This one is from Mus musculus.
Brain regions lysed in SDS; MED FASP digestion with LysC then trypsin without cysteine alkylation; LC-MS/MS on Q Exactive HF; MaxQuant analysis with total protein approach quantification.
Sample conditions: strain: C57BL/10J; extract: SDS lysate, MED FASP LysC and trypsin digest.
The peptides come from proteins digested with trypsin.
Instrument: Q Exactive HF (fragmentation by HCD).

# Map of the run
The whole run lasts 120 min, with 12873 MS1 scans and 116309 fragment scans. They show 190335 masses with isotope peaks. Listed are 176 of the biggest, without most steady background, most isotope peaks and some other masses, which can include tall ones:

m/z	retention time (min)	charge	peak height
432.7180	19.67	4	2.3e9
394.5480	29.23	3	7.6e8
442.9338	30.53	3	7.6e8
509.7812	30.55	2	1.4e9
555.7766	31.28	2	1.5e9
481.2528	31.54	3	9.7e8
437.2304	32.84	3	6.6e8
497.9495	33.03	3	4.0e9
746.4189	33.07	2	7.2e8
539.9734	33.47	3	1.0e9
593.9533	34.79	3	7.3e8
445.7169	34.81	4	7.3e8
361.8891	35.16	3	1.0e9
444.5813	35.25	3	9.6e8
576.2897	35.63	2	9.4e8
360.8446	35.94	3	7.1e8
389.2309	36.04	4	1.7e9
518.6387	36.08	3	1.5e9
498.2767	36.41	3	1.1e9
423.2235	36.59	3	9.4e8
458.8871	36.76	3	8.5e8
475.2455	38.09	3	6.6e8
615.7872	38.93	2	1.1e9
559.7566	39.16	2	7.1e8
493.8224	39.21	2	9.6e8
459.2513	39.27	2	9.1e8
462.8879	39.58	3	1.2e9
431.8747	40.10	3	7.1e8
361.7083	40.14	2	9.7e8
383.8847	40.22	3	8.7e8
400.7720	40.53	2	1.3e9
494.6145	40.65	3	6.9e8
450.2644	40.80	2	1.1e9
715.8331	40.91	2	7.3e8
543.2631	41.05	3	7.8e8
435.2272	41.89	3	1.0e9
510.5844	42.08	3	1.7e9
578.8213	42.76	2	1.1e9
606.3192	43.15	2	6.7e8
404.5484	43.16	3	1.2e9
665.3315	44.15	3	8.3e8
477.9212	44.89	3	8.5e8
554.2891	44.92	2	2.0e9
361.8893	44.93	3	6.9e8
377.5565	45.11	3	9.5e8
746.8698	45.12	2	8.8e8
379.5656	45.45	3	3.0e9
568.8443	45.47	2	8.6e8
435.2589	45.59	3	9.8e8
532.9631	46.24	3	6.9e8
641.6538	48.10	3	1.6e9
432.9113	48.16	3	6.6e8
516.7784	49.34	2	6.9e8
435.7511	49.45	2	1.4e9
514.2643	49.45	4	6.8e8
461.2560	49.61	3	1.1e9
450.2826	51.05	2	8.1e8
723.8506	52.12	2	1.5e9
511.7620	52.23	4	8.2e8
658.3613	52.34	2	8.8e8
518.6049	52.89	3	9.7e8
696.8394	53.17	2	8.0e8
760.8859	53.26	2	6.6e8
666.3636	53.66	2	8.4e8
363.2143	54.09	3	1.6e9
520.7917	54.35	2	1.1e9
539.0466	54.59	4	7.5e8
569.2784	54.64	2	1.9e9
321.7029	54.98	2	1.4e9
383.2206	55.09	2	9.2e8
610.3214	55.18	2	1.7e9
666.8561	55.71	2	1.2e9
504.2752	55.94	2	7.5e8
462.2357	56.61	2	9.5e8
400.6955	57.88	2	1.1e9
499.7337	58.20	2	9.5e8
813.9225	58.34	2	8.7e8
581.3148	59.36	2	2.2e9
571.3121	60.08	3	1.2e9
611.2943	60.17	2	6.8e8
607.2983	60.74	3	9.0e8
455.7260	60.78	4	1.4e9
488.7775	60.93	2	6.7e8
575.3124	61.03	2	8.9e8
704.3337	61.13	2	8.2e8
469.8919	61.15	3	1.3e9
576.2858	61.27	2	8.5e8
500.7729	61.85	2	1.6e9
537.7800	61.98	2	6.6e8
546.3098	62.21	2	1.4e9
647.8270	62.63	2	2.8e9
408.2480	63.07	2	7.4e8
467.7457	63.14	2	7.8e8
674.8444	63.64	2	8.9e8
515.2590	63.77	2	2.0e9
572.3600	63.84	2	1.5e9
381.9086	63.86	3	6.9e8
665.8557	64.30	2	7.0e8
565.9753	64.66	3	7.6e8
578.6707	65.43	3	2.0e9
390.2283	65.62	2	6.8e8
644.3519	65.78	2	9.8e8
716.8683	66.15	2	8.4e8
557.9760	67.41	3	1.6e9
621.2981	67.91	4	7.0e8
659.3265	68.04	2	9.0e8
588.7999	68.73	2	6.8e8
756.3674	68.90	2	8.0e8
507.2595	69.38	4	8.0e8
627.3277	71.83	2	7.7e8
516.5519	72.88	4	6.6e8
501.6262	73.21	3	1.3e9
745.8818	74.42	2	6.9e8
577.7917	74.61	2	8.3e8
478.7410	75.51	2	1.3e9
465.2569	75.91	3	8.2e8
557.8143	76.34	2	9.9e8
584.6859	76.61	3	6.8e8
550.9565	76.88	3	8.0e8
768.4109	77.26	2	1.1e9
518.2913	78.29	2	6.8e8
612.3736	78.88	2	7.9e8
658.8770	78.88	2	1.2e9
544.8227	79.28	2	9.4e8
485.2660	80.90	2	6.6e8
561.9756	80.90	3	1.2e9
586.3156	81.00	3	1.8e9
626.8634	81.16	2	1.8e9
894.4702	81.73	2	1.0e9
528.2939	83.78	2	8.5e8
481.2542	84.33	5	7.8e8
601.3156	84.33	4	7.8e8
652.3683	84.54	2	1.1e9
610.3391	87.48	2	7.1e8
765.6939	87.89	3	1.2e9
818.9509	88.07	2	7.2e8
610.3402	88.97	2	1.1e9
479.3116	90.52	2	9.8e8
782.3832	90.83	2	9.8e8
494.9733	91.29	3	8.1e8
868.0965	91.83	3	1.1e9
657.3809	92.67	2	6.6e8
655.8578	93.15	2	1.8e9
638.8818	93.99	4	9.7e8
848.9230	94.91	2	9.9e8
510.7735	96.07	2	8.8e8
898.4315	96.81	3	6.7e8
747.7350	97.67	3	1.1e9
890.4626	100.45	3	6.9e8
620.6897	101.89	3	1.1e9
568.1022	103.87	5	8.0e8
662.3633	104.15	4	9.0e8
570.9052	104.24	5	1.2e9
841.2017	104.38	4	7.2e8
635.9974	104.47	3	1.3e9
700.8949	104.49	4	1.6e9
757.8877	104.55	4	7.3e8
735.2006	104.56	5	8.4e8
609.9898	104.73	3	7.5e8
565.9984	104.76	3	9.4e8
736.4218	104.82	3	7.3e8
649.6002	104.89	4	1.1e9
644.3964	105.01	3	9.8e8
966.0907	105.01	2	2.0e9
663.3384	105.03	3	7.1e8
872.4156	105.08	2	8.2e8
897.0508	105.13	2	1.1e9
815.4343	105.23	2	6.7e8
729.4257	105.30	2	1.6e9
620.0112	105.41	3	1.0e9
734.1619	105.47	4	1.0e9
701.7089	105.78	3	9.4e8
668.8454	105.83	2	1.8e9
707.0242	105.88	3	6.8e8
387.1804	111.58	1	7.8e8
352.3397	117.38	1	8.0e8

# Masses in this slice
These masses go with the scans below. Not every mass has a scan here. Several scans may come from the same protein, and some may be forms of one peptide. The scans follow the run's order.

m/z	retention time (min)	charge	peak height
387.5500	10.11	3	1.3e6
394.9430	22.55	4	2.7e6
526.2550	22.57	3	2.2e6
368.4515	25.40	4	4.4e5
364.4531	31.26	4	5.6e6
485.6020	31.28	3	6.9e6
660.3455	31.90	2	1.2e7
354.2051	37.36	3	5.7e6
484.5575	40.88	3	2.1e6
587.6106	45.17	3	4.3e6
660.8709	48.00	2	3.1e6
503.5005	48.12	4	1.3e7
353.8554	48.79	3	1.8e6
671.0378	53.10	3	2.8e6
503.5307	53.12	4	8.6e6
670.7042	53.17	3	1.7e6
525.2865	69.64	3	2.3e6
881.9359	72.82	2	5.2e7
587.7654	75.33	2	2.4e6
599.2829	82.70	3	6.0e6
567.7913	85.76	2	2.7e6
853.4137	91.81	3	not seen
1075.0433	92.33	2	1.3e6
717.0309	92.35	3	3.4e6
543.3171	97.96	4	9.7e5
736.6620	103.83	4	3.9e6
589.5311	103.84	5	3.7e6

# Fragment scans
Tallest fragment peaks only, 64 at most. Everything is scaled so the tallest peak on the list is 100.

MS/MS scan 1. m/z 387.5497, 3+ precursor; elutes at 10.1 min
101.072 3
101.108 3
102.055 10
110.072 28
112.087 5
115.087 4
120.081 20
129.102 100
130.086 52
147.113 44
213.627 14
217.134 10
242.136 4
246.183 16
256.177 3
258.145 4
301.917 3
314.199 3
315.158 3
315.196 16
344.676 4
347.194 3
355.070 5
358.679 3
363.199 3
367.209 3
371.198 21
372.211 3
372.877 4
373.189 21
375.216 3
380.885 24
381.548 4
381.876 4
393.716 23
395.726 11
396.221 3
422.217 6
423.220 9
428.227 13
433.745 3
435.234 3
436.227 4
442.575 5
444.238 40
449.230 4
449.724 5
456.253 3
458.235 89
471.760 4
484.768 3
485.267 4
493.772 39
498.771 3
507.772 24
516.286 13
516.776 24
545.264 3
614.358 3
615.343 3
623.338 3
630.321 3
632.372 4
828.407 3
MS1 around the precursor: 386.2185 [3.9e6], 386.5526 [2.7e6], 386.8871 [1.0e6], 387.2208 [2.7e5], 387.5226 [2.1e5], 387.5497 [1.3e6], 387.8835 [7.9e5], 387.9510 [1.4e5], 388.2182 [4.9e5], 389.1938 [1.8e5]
Best match: RVDGTTREVK - good
Protein: Actin-binding protein WASF3 (Wasf3, Q8VHI6)
Marked peaks: y(1) = 147.113, y(2) = 246.183, y(5) = 632.372, y(6)++ = 367.209, y(7)++ = 395.726, b(2) = 256.177, b(3) = 371.198, b(4) = 428.227, b(6) = 630.321, b(7)++ = 393.716, b(8)++ = 458.235, b(9)++ = 507.772, y(1)-H2O = 129.102, y(1)-NH3 = 130.086, y(5)-H2O = 614.358, y(5)-NH3 = 615.343, y(8)-H2O++ = 444.238, y(9)-H2O++ = 493.772, b(2)-NH3++ = 120.081, b(8)-H2O++ = 449.230, b(8)-NH3++ = 449.724, b(9)-H2O++ = 498.771, parent-H2O+++ = 381.548, parent-NH3+++ = 381.876, immonium K = 101.108, immonium E = 102.055, immonium R-NH3 = 112.087

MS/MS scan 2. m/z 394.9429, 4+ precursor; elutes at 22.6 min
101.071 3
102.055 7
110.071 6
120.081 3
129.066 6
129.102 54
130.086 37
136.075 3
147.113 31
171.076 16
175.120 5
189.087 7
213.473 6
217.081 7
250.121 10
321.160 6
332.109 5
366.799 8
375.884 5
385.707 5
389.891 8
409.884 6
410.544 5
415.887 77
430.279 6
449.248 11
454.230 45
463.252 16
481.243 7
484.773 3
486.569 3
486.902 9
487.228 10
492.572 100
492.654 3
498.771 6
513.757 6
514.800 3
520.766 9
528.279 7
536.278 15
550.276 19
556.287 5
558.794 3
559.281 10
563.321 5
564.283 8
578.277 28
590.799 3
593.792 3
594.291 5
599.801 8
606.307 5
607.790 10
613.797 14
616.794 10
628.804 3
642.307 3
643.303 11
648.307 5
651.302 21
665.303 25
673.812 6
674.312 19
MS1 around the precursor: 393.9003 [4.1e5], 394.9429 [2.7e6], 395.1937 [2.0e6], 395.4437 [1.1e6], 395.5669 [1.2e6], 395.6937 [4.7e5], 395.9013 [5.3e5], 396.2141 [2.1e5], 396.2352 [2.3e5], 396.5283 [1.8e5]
Best match: TDDQRNRLQEACK - firm
Protein: cAMP-dependent protein kinase type II-beta regulatory subunit (Prkar2b, P31324)
Marked peaks: y(1) = 147.113, y(2) = 250.121, y(3) = 321.160, y(8)++ = 481.243, y(10)+++ = 415.887, y(11)+++ = 454.230, y(12)+++ = 492.572, b(2) = 217.081, b(3) = 332.109, b(9)++ = 564.283, b(10)++ = 628.804, y(1)-H2O = 129.102, y(1)-NH3 = 130.086, y(6)-NH3 = 674.312, a(2) = 189.087, immonium Q = 101.071, immonium E = 102.055

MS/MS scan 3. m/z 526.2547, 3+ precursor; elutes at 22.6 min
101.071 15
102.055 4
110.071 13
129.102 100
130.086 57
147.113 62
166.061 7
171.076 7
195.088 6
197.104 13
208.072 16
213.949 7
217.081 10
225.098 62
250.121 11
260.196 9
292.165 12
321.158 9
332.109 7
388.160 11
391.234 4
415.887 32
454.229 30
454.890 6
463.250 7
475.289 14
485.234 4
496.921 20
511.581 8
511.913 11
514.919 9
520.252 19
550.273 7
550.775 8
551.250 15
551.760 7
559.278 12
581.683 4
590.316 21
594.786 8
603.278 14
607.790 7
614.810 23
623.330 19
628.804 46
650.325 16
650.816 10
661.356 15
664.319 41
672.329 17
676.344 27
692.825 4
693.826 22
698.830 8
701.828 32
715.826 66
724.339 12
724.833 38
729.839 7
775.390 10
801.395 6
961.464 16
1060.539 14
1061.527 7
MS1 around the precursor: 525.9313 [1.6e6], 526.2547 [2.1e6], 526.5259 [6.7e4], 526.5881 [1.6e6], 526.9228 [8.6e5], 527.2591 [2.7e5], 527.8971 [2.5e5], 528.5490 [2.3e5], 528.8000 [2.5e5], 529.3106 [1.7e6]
Same neutral mass as scan 2, at another charge and at about the same time. The peaks in common include that scan's b(2), b(3), b(10)++, y(1), y(2), y(3), y(10)+++ and y(11)+++.
Best match: TDDQRNRLQEACK - good
Protein: cAMP-dependent protein kinase type II-beta regulatory subunit (Prkar2b, P31324)
Marked peaks: y(1) = 147.113, y(2) = 250.121, y(3) = 321.158, y(10)++ = 623.330, y(10)+++ = 415.887, y(11)+++ = 454.229, b(2) = 217.081, b(3) = 332.109, b(10)++ = 628.804, b(11)++ = 664.319, b(12)++ = 715.826, y(1)-H2O = 129.102, y(1)-NH3 = 130.086, y(9)-NH3++ = 550.775, y(10)-NH3++ = 614.810, y(11)-NH3++ = 672.329, y(12)-NH3++ = 729.839, parent-H2O+++ = 520.252, immonium Q = 101.071, immonium E = 102.055

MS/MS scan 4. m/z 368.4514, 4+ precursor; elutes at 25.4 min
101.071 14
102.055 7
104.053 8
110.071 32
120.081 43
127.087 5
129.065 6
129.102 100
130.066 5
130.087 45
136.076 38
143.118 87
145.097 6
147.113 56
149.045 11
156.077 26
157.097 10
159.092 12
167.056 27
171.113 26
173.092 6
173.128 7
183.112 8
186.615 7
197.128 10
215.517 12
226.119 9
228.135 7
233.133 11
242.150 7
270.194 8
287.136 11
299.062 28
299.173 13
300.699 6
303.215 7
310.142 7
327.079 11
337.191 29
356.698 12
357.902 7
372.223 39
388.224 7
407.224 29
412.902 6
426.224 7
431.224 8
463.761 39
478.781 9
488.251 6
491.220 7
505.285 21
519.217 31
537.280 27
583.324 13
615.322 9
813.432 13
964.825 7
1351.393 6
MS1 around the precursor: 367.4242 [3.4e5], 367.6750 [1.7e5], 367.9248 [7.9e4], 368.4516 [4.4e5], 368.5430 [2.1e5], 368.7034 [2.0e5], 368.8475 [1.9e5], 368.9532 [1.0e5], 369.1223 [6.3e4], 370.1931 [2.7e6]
Best match: AVAGVM[Oxidation]ITASHNRK - firm
Protein: Glucose 1,6-bisphosphate synthase (Pgm2l1, Q8CAA7)
Marked peaks: y(1) = 147.113, y(2) = 303.215, y(6)++ = 356.698, y(7) = 813.432, y(7)++ = 407.224, y(8)++ = 463.761, y(9)++ = 537.280, y(11)++ = 615.322, b(2) = 171.113, b(3) = 242.150, b(4) = 299.173, y(1)-H2O = 129.102, y(1)-NH3 = 130.087, y(9)-CH4SO++ = 505.285, y(11)-CH4SO++ = 583.324, a(2) = 143.118, internal VAG = 228.135, immonium M = 104.053, immonium H = 110.071

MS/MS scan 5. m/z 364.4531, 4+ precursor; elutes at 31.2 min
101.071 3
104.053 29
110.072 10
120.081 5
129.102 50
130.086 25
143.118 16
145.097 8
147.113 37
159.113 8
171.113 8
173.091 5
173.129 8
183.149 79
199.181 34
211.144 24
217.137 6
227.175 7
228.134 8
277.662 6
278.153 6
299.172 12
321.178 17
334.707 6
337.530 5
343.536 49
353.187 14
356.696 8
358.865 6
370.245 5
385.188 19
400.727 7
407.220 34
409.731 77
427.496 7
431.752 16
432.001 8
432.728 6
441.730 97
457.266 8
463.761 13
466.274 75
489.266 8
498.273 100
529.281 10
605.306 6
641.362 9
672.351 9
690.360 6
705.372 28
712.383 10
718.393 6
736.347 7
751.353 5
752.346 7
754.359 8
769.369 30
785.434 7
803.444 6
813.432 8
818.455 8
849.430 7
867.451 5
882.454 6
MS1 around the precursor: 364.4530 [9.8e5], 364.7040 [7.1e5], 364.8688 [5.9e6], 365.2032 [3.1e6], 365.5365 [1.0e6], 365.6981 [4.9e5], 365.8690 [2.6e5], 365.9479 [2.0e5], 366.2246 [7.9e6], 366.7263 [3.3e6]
Compared with scan 4, the neutral mass is about 15.99 Da lighter. Shared peaks include scan 4's b(2), b(4), y(1), y(6)++, y(7), y(7)++ and y(8)++.
Best match: AVAGVMITASHNRK - firm
Protein: Glucose 1,6-bisphosphate synthase (Pgm2l1, Q8CAA7)
Marked peaks: y(1) = 147.113, y(4)++ = 277.662, y(5)++ = 321.178, y(6) = 712.383, y(6)++ = 356.696, y(7) = 813.432, y(7)++ = 407.220, y(8)++ = 463.761, y(9)+++ = 353.187, b(2) = 171.113, b(4) = 299.172, b(6) = 529.281, y(1)-H2O = 129.102, y(1)-NH3 = 130.086, a(2) = 143.118, internal VAG = 228.134, immonium M = 104.053, immonium H = 110.072

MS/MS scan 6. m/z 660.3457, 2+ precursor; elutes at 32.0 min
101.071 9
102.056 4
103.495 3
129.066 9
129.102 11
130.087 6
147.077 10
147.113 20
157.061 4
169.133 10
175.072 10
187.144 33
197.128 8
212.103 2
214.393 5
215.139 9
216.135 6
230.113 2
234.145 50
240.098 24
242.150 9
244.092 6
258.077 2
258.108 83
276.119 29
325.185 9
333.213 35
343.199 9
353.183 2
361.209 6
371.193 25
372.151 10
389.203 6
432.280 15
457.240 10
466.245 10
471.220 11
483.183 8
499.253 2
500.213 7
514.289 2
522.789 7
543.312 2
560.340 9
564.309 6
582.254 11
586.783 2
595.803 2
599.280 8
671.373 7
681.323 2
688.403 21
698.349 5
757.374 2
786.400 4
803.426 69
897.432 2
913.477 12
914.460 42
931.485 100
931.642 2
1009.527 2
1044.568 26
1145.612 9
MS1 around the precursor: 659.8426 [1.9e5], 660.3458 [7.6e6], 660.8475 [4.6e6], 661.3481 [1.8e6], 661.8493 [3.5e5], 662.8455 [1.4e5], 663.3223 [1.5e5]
Best match: SSTIQDQQVVSK - firm
Protein: Actin-binding protein WASF3 (Wasf3, Q8VHI6)
Marked peaks: y(1) = 147.113, y(2) = 234.145, y(3) = 333.213, y(4) = 432.280, y(5) = 560.340, y(6) = 688.403, y(7) = 803.426, y(8) = 931.485, y(8)++ = 466.245, y(9) = 1044.568, y(9)++ = 522.789, y(10) = 1145.612, b(2) = 175.072, b(3) = 276.119, b(4) = 389.203, y(1)-H2O = 129.102, y(1)-NH3 = 130.087, y(2)-H2O = 216.135, y(5)-NH3 = 543.312, y(6)-NH3 = 671.373, y(7)-NH3 = 786.400, y(8)-H2O = 913.477, y(8)-NH3 = 914.460, y(8)-H2O++ = 457.240, y(10)-H2O++ = 564.309, b(2)-H2O = 157.061, b(3)-H2O = 258.108, b(4)-H2O = 371.193, b(5)-H2O = 499.253, a(2) = 147.077, a(4) = 361.209, internal TI-CO = 187.144, internal TI-H2O = 197.128, internal TI = 215.139, internal IQ = 242.150, internal QD = 244.092, internal TIQ-H2O = 325.185, internal TIQ = 343.199, internal QDQ = 372.151, internal DQQV = 471.220, internal QDQQ = 500.213, immonium Q = 101.071

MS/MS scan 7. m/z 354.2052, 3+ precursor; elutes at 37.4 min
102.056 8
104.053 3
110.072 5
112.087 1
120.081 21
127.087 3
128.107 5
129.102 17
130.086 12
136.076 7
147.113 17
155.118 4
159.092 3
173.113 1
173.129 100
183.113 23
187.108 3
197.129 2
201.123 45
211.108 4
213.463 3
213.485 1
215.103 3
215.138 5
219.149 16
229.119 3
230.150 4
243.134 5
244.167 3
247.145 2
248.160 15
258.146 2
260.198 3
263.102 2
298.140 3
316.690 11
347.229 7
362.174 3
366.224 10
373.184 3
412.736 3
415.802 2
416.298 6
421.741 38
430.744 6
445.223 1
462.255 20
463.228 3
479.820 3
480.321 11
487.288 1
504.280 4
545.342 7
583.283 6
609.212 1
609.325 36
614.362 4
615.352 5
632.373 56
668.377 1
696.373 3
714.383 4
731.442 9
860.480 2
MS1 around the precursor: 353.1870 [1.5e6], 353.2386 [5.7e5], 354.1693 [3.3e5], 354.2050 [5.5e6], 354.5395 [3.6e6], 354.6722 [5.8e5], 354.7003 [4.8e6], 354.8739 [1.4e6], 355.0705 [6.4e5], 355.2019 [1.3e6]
Best match: SLEVSERLK - firm
Protein: cAMP-dependent protein kinase type II-beta regulatory subunit (Prkar2b, P31324)
Marked peaks: y(1) = 147.113, y(2) = 260.198, y(3) = 416.298, y(4) = 545.342, y(5) = 632.373, y(5)++ = 316.690, y(6) = 731.442, y(6)++ = 366.224, y(7) = 860.480, y(7)++ = 430.744, y(8)++ = 487.288, b(2) = 201.123, y(1)-H2O = 129.102, y(1)-NH3 = 130.086, y(5)-H2O = 614.362, y(5)-NH3 = 615.352, y(7)-H2O++ = 421.741, b(2)-H2O = 183.113, a(2) = 173.129, internal VS = 187.108, internal EV-H2O = 211.108, internal LE-CO = 215.138, internal EV = 229.119, internal LE = 243.134, internal SER = 373.184, immonium E = 102.056, immonium R-NH3 = 112.087

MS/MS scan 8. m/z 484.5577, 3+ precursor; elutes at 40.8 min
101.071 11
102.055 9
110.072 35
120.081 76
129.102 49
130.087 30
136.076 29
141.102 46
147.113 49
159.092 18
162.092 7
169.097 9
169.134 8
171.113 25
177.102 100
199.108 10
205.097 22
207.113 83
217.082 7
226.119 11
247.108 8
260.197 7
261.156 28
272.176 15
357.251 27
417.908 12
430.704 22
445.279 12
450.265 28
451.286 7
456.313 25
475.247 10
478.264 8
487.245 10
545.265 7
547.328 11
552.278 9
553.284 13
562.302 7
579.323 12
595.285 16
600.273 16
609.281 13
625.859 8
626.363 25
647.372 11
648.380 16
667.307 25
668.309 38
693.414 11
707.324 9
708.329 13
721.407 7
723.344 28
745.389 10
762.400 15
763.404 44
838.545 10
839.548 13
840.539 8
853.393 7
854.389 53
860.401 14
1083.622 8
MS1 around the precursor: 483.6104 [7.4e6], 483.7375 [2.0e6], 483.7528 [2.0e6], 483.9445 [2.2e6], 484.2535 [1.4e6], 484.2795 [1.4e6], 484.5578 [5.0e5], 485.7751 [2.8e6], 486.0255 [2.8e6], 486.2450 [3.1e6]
Best match: SFEDIHQYREQ - fair
Protein: GTPase HRas (Hras, Q61411), if the peptide is right
Marked peaks: y(4) = 595.285, y(5) = 723.344, y(6) = 860.401, y(6)++ = 430.704, y(7)++ = 487.245, y(9)++ = 609.281, y(9)-H2O++ = 600.273, a(2) = 207.113, immonium Q = 101.071, immonium E = 102.055, immonium H = 110.072, immonium F = 120.081, immonium Y = 136.076

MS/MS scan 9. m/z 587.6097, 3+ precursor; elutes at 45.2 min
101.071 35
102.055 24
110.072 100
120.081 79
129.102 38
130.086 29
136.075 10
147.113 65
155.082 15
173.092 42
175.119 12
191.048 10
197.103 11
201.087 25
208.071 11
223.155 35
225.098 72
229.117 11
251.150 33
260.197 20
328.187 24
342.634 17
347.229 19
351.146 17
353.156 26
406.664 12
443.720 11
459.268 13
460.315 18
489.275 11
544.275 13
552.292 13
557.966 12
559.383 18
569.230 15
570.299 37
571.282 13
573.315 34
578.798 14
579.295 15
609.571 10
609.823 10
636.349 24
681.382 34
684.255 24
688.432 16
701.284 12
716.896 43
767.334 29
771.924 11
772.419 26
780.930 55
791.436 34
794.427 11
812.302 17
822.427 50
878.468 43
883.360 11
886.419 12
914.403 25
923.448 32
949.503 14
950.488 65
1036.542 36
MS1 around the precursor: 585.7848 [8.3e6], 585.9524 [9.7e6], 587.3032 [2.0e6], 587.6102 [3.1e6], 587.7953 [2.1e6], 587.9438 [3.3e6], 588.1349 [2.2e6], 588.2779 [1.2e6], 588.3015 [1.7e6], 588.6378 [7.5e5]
Best match: STHNEDQASCEVLTVK - firm
Protein: Protein phosphatase 1H (Ppm1h, Q3UYC0)
Marked peaks: y(1) = 147.113, y(3) = 347.229, y(4) = 460.315, y(5) = 559.383, y(6) = 688.432, y(7) = 791.436, y(8) = 878.468, y(9) = 949.503, b(5) = 569.230, b(6) = 684.255, b(6)++ = 342.634, b(7)++ = 406.664, b(8) = 883.360, y(1)-H2O = 129.102, y(1)-NH3 = 130.086, internal THN = 353.156, immonium Q = 101.071, immonium E = 102.055, immonium H = 110.072

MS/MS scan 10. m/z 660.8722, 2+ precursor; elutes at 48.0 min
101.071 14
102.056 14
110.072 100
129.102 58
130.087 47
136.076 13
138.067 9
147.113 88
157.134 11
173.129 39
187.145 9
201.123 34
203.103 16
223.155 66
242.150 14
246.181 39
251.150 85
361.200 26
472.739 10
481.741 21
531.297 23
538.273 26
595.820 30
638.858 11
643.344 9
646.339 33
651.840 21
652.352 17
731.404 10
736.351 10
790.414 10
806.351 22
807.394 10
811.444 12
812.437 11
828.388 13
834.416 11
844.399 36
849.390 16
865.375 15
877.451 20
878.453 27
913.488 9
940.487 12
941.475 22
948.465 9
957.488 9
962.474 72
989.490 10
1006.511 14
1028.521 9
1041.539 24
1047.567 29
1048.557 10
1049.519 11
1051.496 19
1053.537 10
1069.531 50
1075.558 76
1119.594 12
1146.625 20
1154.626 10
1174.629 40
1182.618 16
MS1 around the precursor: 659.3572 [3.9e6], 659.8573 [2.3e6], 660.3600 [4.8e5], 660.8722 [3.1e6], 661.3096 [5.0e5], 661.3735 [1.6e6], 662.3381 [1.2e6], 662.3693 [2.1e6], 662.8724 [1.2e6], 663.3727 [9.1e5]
Best match: TTTSRAICQLVK - firm
Protein: WD repeat-containing protein 37 (Wdr37, Q8CBE3)
Marked peaks: y(1) = 147.113, y(2) = 246.181, b(2) = 203.103, b(7) = 731.404, b(8) = 834.416, b(9) = 962.474, b(9)++ = 481.741, b(10) = 1075.558, b(11) = 1174.629, y(1)-H2O = 129.102, y(1)-NH3 = 130.087, b(9)-H2O++ = 472.739, a(10) = 1047.567, a(11) = 1146.625, parent-NH3++ = 652.352, immonium Q = 101.071
Likely co-fragmented peptide: LCRVEQDLAM[Oxidation]GTDAEGEK/3 at m/z 660.97, with y(8) = 806.351, b(7) = 844.399, b(8) = 957.488, b(9) = 1028.521

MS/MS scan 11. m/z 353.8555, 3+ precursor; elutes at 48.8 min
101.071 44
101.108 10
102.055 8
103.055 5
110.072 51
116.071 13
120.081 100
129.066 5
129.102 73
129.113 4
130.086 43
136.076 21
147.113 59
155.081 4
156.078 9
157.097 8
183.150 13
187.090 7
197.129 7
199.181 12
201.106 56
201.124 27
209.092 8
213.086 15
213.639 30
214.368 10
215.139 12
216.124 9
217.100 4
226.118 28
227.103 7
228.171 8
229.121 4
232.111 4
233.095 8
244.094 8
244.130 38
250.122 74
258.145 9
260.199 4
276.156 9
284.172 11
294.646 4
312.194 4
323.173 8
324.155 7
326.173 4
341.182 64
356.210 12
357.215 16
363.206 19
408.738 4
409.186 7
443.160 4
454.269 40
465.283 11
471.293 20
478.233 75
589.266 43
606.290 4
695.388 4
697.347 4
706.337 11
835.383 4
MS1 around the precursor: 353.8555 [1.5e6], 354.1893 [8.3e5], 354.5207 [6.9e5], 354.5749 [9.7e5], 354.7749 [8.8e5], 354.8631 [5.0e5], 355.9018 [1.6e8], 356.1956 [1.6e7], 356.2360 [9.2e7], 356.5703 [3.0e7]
Best match: KDPLQDICK - firm
Protein: Glucose 1,6-bisphosphate synthase (Pgm2l1, Q8CAA7)
Marked peaks: y(1) = 147.113, y(2) = 250.122, y(3) = 363.206, y(4) = 478.233, y(5) = 606.290, b(2) = 244.130, b(3) = 341.182, b(4) = 454.269, b(6) = 697.347, y(1)-H2O = 129.102, y(1)-NH3 = 130.086, y(2)-H2O = 232.111, y(2)-NH3 = 233.095, y(5)-NH3 = 589.266, y(5)-H2O++ = 294.646, b(2)-H2O = 226.118, b(2)-NH3 = 227.103, b(3)-H2O = 323.173, b(3)-NH3 = 324.155, a(1) = 101.108, internal DP = 213.086, internal IC = 217.100, internal QD = 244.094, internal DPL = 326.173, immonium Q = 101.071

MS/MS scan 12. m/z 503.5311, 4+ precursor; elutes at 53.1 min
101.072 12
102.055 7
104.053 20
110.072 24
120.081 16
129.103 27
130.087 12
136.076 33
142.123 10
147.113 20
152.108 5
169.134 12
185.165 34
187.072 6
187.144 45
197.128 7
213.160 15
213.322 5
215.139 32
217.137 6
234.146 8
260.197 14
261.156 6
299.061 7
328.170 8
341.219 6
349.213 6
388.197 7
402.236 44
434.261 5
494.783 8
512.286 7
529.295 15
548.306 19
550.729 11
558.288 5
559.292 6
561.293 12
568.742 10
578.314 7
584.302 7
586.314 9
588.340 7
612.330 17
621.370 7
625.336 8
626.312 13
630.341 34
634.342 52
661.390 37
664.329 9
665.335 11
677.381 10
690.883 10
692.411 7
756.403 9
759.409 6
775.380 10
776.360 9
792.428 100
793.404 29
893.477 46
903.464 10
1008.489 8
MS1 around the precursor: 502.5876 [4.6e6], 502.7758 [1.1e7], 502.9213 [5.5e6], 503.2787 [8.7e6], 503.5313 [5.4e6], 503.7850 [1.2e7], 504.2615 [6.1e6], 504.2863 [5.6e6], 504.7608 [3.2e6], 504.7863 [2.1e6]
Best match: ARVMATIGVTRGLGDHDLK with an M+1 precursor - good
Protein: Protein phosphatase 1H (Ppm1h, Q3UYC0)
Marked peaks: y(1) = 147.113, y(2) = 260.197, y(4) = 512.286, y(12)++ = 634.342, y(13)++ = 690.883, b(5) = 529.295, b(6) = 630.341, b(17)+++ = 584.302, y(1)-H2O = 129.103, y(1)-NH3 = 130.087, y(12)-H2O++ = 625.336, b(6)-H2O = 612.330, immonium M = 104.053, immonium H = 110.072

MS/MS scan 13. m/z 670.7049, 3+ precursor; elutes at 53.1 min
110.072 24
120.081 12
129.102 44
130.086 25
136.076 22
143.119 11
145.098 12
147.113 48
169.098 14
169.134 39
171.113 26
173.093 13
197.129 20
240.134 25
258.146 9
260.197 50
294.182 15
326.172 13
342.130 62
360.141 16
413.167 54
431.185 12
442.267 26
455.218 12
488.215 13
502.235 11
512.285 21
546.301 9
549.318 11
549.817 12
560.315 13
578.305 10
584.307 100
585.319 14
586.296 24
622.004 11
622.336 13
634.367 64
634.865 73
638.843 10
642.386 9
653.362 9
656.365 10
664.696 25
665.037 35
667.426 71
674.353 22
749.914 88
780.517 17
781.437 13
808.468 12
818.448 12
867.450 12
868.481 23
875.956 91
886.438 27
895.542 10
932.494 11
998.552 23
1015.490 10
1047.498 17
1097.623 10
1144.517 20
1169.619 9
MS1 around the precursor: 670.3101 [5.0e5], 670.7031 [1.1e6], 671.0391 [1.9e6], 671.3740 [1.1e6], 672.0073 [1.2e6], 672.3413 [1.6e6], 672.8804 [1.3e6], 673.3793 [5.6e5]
Best match: ARVMATIGVTRGLGDHDLK - tentative
Protein: Protein phosphatase 1H (Ppm1h, Q3UYC0), if the peptide is right
Marked peaks: y(1) = 147.113, y(2) = 260.197, y(4) = 512.285, b(15)++ = 749.914, b(16)++ = 818.448, b(17)++ = 875.956, b(18)++ = 932.494, y(1)-H2O = 129.102, y(1)-NH3 = 130.086, b(17)-NH3++ = 867.450, parent-H2O+++ = 664.696, internal GVT-H2O = 240.134, internal GVT = 258.146, immonium H = 110.072, parent-H2O+++ M+1 = 665.037

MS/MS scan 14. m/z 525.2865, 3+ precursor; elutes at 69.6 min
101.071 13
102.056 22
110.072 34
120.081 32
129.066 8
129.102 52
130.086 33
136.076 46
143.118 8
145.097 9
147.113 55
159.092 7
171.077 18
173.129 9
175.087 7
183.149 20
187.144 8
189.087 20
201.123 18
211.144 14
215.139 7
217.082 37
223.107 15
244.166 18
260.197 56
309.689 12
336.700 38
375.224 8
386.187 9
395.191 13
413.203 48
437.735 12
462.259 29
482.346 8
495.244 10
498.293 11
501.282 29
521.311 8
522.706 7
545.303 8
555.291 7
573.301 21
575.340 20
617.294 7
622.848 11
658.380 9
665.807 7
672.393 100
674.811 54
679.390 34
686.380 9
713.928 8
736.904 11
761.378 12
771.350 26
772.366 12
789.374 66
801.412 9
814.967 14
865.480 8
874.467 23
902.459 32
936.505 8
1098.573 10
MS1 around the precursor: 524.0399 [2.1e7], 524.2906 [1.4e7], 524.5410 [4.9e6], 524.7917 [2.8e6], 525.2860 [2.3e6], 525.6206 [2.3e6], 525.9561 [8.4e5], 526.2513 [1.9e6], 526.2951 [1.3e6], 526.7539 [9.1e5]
Best match: TDLSRESIPLSDLK - firm
Protein: TBC domain-containing protein kinase-like protein (Tbck, Q8BM85)
Marked peaks: y(1) = 147.113, y(2) = 260.197, y(3) = 375.224, y(4) = 462.259, y(5) = 575.340, y(6) = 672.393, y(6)++ = 336.700, y(9)++ = 501.282, y(11)++ = 622.848, y(12)++ = 679.390, y(13)++ = 736.904, b(2) = 217.082, b(5) = 573.301, b(7) = 789.374, b(7)++ = 395.191, b(8) = 902.459, y(1)-H2O = 129.102, y(1)-NH3 = 130.086, b(5)-H2O = 555.291, b(7)-H2O++ = 386.187, a(2) = 189.087, a(5) = 545.303, a(7) = 761.378, a(8) = 874.467, internal LS-CO = 173.129, internal IP-CO = 183.149, internal LS = 201.123, internal IP = 211.144, internal PLSD = 413.203, immonium E = 102.056

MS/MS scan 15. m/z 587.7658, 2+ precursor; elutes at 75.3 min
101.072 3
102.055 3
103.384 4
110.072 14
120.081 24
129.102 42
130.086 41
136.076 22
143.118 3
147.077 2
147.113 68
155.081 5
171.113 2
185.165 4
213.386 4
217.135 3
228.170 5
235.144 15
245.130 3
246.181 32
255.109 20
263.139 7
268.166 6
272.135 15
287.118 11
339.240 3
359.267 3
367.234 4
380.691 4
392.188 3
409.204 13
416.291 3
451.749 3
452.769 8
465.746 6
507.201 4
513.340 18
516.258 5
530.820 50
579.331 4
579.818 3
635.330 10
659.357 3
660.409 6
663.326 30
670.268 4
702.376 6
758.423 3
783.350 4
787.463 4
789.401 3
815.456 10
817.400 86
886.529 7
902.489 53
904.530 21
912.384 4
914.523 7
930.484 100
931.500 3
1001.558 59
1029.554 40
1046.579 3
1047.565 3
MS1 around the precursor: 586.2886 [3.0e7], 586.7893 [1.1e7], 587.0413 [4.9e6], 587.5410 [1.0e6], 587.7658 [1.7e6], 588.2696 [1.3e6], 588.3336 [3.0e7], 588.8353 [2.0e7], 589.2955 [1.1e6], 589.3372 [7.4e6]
Best match: VYEIYGYHM - fair
Protein: Glucose 1,6-bisphosphate synthase (Pgm2l1, Q8CAA7), if the peptide is right
Marked peaks: y(2) = 287.118, y(4) = 507.201, y(5) = 670.268, y(6) = 783.350, y(7) = 912.384, b(2) = 263.139, b(3) = 392.188, b(2)-H2O = 245.130, a(2) = 235.144, immonium E = 102.055, immonium H = 110.072, immonium Y = 136.076

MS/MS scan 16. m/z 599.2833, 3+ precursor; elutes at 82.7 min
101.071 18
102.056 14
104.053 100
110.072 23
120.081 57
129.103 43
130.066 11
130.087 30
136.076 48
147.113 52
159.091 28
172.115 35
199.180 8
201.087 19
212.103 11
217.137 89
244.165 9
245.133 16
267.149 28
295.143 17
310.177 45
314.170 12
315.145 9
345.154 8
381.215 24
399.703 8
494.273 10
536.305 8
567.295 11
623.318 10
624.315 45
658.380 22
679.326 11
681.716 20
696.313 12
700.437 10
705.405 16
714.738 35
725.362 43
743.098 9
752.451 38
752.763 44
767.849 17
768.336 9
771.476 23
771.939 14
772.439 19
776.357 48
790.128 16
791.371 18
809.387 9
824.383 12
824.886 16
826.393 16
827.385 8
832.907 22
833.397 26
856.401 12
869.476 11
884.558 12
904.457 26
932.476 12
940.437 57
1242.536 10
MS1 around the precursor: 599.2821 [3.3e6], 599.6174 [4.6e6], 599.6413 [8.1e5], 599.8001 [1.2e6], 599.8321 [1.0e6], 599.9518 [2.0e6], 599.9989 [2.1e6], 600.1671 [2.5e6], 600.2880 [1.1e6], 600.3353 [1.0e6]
Best match: MLYRDFNMTGWAYK - firm
Protein: Protein phosphatase 1H (Ppm1h, Q3UYC0)
Marked peaks: y(1) = 147.113, y(2) = 310.177, y(3) = 381.215, y(4) = 567.295, y(5) = 624.315, y(6) = 725.362, y(7) = 856.401, y(12)++ = 776.357, y(13)++ = 832.907, b(2) = 245.133, b(5) = 679.326, b(6) = 826.393, b(7) = 940.437, y(1)-H2O = 129.103, y(1)-NH3 = 130.087, y(12)-NH3++ = 767.849, y(13)-NH3++ = 824.383, a(2) = 217.137, internal GWA = 315.145, internal TGW = 345.154, immonium M = 104.053, immonium F = 120.081, immonium Y = 136.076, immonium W = 159.091, y(13)-NH3++ M+1 = 824.886
Likely co-fragmented peptide: AEILALQQALK/2 at m/z 599.37, with b(2) = 201.087, b(3) = 314.170, y(6) = 700.437, y(7) = 771.476, y(8) = 884.558

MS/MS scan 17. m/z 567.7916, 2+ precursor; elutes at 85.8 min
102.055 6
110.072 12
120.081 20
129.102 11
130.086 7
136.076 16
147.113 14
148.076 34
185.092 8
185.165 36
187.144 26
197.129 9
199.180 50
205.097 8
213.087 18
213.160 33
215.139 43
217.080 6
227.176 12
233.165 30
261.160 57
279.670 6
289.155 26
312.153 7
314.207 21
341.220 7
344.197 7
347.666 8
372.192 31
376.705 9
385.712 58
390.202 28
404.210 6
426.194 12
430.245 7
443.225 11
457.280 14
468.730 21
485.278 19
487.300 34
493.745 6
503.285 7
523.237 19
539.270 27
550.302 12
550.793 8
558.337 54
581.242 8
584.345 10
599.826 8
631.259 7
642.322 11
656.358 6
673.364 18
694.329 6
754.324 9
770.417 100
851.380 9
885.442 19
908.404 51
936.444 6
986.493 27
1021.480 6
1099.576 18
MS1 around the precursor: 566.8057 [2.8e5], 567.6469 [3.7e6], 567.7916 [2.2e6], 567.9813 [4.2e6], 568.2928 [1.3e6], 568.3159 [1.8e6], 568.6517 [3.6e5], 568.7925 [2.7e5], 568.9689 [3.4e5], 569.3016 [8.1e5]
Best match: LLGPCMEIMK - good
Protein: cAMP-dependent protein kinase type II-beta regulatory subunit (Prkar2b, P31324)
Marked peaks: y(1) = 147.113, y(6) = 754.324, y(7) = 851.380, y(7)++ = 426.194, y(8) = 908.404, y(9) = 1021.480, b(2) = 227.176, y(1)-H2O = 129.102, y(1)-NH3 = 130.086, a(2) = 199.180, immonium E = 102.055

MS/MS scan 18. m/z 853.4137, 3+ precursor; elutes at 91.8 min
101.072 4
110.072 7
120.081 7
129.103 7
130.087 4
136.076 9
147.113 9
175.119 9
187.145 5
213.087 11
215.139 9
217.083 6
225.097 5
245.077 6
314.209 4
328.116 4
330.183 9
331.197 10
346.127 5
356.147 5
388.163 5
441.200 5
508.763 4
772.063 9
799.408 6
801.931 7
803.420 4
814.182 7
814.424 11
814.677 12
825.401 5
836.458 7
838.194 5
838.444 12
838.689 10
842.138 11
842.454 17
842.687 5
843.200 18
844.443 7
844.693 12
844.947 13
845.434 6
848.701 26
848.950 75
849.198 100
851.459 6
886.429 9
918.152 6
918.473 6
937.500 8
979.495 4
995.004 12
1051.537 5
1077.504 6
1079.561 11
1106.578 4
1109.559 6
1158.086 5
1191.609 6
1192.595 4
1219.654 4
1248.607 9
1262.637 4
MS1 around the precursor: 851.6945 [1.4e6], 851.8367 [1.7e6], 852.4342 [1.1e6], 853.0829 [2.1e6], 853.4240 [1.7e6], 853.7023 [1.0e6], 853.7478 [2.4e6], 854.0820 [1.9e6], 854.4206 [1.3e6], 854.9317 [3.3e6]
Best match: DEPDIDGDVSSDCPTVRVPLTSLK - good
Protein: WD repeat-containing protein 37 (Wdr37, Q8CBE3)
Marked peaks: y(1) = 147.113, y(15)++ = 801.931, y(16)++ = 851.459, y(19)++ = 995.004, y(20)++ = 1051.537, y(22)+++ = 772.063, b(2) = 245.077, y(1)-H2O = 129.103, y(1)-NH3 = 130.087, y(16)-H2O++ = 842.454, a(2) = 217.083

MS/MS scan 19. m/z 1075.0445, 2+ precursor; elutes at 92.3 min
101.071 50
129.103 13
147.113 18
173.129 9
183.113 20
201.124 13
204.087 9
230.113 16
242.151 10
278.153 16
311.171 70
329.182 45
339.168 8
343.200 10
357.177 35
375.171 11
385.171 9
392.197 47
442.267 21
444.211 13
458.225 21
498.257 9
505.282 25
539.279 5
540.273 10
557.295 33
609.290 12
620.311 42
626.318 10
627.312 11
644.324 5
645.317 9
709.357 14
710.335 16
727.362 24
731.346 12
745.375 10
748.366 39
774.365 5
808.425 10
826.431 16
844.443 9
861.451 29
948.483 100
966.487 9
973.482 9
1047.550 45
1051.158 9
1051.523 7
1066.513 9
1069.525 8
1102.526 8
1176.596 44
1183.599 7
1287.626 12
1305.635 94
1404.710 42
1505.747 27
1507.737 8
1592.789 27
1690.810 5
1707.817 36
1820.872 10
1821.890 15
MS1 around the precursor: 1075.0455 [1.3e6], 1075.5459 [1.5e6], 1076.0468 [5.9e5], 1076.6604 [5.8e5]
Best match: VTQLDSTVEEVSLQDINMK - firm
Protein: Actin-binding protein WASF3 (Wasf3, Q8VHI6)
Marked peaks: y(1) = 147.113, y(2) = 278.153, y(3) = 392.197, y(4) = 505.282, y(5) = 620.311, y(6) = 748.366, y(7) = 861.451, y(8) = 948.483, y(9) = 1047.550, y(10) = 1176.596, y(11) = 1305.635, y(12) = 1404.710, y(13) = 1505.747, y(14) = 1592.789, y(15) = 1707.817, b(2) = 201.124, b(3) = 329.182, b(4) = 442.267, b(5) = 557.295, b(6) = 644.324, b(7) = 745.375, b(8) = 844.443, b(9) = 973.482, b(10) = 1102.526, y(1)-H2O = 129.103, y(3)-NH3 = 375.171, y(6)-NH3 = 731.346, y(11)-H2O = 1287.626, b(2)-H2O = 183.113, b(3)-H2O = 311.171, b(5)-H2O = 539.279, b(5)-NH3 = 540.273, b(6)-H2O = 626.318, b(7)-H2O = 727.362, b(8)-H2O = 826.431, b(11)-H2O = 1183.599, a(2) = 173.129, parent-NH3++ = 1066.513, internal TQ = 230.113, internal QL = 242.151, internal TQL = 343.200, internal QLD = 357.177, internal QLDS = 444.211, internal TQLD = 458.225, immonium Q = 101.071

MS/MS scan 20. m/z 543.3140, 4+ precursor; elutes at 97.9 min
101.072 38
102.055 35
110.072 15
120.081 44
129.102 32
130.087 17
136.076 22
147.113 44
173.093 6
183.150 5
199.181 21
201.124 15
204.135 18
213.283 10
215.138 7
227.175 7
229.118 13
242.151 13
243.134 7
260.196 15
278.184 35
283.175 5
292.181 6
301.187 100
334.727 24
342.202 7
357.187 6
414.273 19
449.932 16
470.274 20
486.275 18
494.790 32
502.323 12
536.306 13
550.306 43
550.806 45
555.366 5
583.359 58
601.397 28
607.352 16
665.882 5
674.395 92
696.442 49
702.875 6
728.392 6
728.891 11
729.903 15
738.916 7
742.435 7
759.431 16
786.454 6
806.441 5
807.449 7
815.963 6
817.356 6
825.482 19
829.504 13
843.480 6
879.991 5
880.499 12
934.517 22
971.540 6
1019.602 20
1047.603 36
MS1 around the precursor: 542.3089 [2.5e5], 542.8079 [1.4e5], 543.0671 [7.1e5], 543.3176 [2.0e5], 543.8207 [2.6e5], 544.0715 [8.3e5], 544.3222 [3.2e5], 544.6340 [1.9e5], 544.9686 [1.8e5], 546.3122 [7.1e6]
Best match: LLQHHITQQLQDIVEILK with an M+1 precursor - tentative; alternatively LLQHHITQQLQ[Deamidated]DIVEILK - speculative
Protein: Protein phosphatase 1H (Ppm1h, Q3UYC0)
Marked peaks (top candidate): y(1) = 147.113, y(2) = 260.196, y(4) = 502.323, y(5) = 601.397, y(7) = 829.504, b(2) = 227.175, b(6) = 742.435, b(7) = 843.480, b(8) = 971.540, b(8)++ = 486.275, b(9)++ = 550.306, b(12)++ = 728.392, y(1)-H2O = 129.102, y(1)-NH3 = 130.087, y(8)-H2O++ = 470.274, b(7)-H2O = 825.482, a(2) = 199.181, internal IVE = 342.202, immonium Q = 101.072, immonium E = 102.055, immonium H = 110.072, b(9)++ M+1 = 550.806, b(12)++ M+1 = 728.891

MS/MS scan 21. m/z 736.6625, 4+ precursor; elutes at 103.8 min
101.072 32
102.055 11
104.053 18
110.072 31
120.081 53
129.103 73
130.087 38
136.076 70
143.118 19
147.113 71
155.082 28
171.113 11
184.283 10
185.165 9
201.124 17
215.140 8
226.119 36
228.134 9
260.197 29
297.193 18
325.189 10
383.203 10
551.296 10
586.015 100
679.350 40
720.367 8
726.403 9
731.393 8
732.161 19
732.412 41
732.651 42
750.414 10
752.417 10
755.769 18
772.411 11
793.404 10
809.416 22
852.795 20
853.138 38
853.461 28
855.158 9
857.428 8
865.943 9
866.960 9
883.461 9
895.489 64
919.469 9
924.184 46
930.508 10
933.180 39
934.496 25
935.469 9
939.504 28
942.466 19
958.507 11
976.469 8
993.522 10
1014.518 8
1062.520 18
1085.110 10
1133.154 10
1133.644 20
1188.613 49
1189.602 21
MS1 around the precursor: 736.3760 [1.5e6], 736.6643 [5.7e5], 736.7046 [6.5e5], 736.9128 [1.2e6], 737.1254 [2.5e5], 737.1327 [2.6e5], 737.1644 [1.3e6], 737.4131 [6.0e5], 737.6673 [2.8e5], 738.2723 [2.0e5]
Best match: RPEPAQPPISDARSDLLAAIRMGIQLK - good
Protein: Actin-binding protein WASF3 (Wasf3, Q8VHI6)
Marked peaks: y(1) = 147.113, y(2) = 260.197, y(16)+++ = 586.015, y(21)++ = 1133.154, y(21)+++ = 755.769, b(3) = 383.203, b(5) = 551.296, b(6) = 679.350, b(11) = 1188.613, b(15)++ = 809.416, b(16)++ = 865.943, b(19)++ = 993.522, b(21)+++ = 752.417, b(24)+++ = 852.795, b(25)+++ = 895.489, b(26)+++ = 933.180, y(1)-H2O = 129.103, y(1)-NH3 = 130.087, b(16)-NH3++ = 857.428, parent-H2O++++ = 732.161, parent-NH3++++ = 732.412, internal GI-CO = 143.118, internal GI = 171.113, internal IS = 201.124, internal QP = 226.119, immonium Q = 101.072, immonium E = 102.055, immonium M = 104.053

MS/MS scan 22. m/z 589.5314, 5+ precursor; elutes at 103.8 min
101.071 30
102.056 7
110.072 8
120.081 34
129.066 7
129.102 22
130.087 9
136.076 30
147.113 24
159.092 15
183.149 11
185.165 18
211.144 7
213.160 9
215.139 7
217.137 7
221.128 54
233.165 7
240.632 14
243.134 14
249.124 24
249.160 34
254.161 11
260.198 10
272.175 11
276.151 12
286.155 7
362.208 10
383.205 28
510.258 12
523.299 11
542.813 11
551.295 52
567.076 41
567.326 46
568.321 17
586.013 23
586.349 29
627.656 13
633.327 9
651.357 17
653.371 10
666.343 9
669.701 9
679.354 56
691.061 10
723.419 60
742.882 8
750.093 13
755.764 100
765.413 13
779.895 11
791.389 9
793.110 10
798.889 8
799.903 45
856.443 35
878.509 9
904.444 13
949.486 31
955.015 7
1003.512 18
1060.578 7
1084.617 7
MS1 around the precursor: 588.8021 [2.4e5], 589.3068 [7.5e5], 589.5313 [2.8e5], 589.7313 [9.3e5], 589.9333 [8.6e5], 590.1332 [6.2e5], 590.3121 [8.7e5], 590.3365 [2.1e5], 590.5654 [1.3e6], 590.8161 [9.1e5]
Same neutral mass as scan 21, in a different charge state and at about the same time. Shared peaks include scan 21's b(3), b(5), b(6), y(1), y(2), y(16)+++ and y(21)+++.
Best match: RPEPAQPPISDARSDLLAAIRMGIQLK - good
Protein: Actin-binding protein WASF3 (Wasf3, Q8VHI6)
Marked peaks: y(1) = 147.113, y(2) = 260.198, y(16)++ = 878.509, y(16)+++ = 586.013, y(18)+++ = 653.371, y(19)+++ = 691.061, y(20)++ = 1084.617, y(20)+++ = 723.419, y(21)+++ = 755.764, b(2) = 254.161, b(3) = 383.205, b(4)++ = 240.632, b(5) = 551.295, b(5)++ = 276.151, b(6) = 679.354, y(1)-H2O = 129.102, y(1)-NH3 = 130.087, b(14)-H2O++ = 742.882, b(18)-NH3++ = 949.486, a(5) = 523.299, a(6) = 651.357, internal PI-CO = 183.149, internal PI = 211.144, internal PPISD = 510.258, immonium Q = 101.071, immonium E = 102.056, y(16)+++ M+1 = 586.349

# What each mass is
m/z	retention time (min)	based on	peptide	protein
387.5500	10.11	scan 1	RVDGTTREVK	Wasf3
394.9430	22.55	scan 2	TDDQRNRLQEACK	Prkar2b
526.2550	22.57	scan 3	TDDQRNRLQEACK	Prkar2b
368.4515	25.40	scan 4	AVAGVM[Oxidation]ITASHNRK	Pgm2l1
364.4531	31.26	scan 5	AVAGVMITASHNRK	Pgm2l1
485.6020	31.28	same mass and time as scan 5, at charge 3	AVAGVMITASHNRK	Pgm2l1
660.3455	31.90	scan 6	SSTIQDQQVVSK	Wasf3
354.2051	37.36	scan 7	SLEVSERLK	Prkar2b
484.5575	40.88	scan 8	SFEDIHQYREQ (uncertain)	Hras, if the peptide is right
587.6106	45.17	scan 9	STHNEDQASCEVLTVK	Ppm1h
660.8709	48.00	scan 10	TTTSRAICQLVK	Wdr37
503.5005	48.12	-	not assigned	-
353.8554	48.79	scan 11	KDPLQDICK	Pgm2l1
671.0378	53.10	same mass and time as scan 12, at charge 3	ARVMATIGVTRGLGDHDLK with an M+1 precursor	Ppm1h
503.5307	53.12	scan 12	ARVMATIGVTRGLGDHDLK with an M+1 precursor	Ppm1h
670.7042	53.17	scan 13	ARVMATIGVTRGLGDHDLK (uncertain)	Ppm1h, if the peptide is right
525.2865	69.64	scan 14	TDLSRESIPLSDLK	Tbck
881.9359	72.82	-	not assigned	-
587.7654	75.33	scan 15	VYEIYGYHM (uncertain)	Pgm2l1, if the peptide is right
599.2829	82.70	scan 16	MLYRDFNMTGWAYK	Ppm1h
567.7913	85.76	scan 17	LLGPCMEIMK	Prkar2b
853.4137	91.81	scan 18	DEPDIDGDVSSDCPTVRVPLTSLK	Wdr37
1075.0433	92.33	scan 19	VTQLDSTVEEVSLQDINMK	Wasf3
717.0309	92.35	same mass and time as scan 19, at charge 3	VTQLDSTVEEVSLQDINMK	Wasf3
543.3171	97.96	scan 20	LLQHHITQQLQDIVEILK with an M+1 precursor (modification uncertain)	Ppm1h
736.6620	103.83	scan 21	RPEPAQPPISDARSDLLAAIRMGIQLK	Wasf3
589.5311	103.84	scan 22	RPEPAQPPISDARSDLLAAIRMGIQLK	Wasf3

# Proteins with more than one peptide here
- Scans 1, 6, 19, 21 and 22: 4 peptides of Actin-binding protein WASF3 (Wasf3, Q8VHI6). These scans cover residues 80-98, 103-114, 184-193 and 428-454 of its 501 residues.
- Scans 2, 3, 7 and 17: 3 peptides of cAMP-dependent protein kinase type II-beta regulatory subunit (Prkar2b, P31324). These scans cover residues 136-148, 277-285 and 382-391 of its 416 residues.
- Scans 4, 5 and 11: 2 peptides of Glucose 1,6-bisphosphate synthase (Pgm2l1, Q8CAA7). These scans cover residues 166-179 and 229-237 of its 621 residues. Scan 15 may belong here too.
- Scans 9, 12, 16 and 20: 4 peptides of Protein phosphatase 1H (Ppm1h, Q3UYC0). These scans cover residues 89-104, 164-181, 347-360 and 379-397 of its 513 residues. Scan 13 may belong here too.
- Scans 10 and 18: 2 peptides of WD repeat-containing protein 37 (Wdr37, Q8CBE3). These scans cover residues 139-150 and 257-280 of its 496 residues.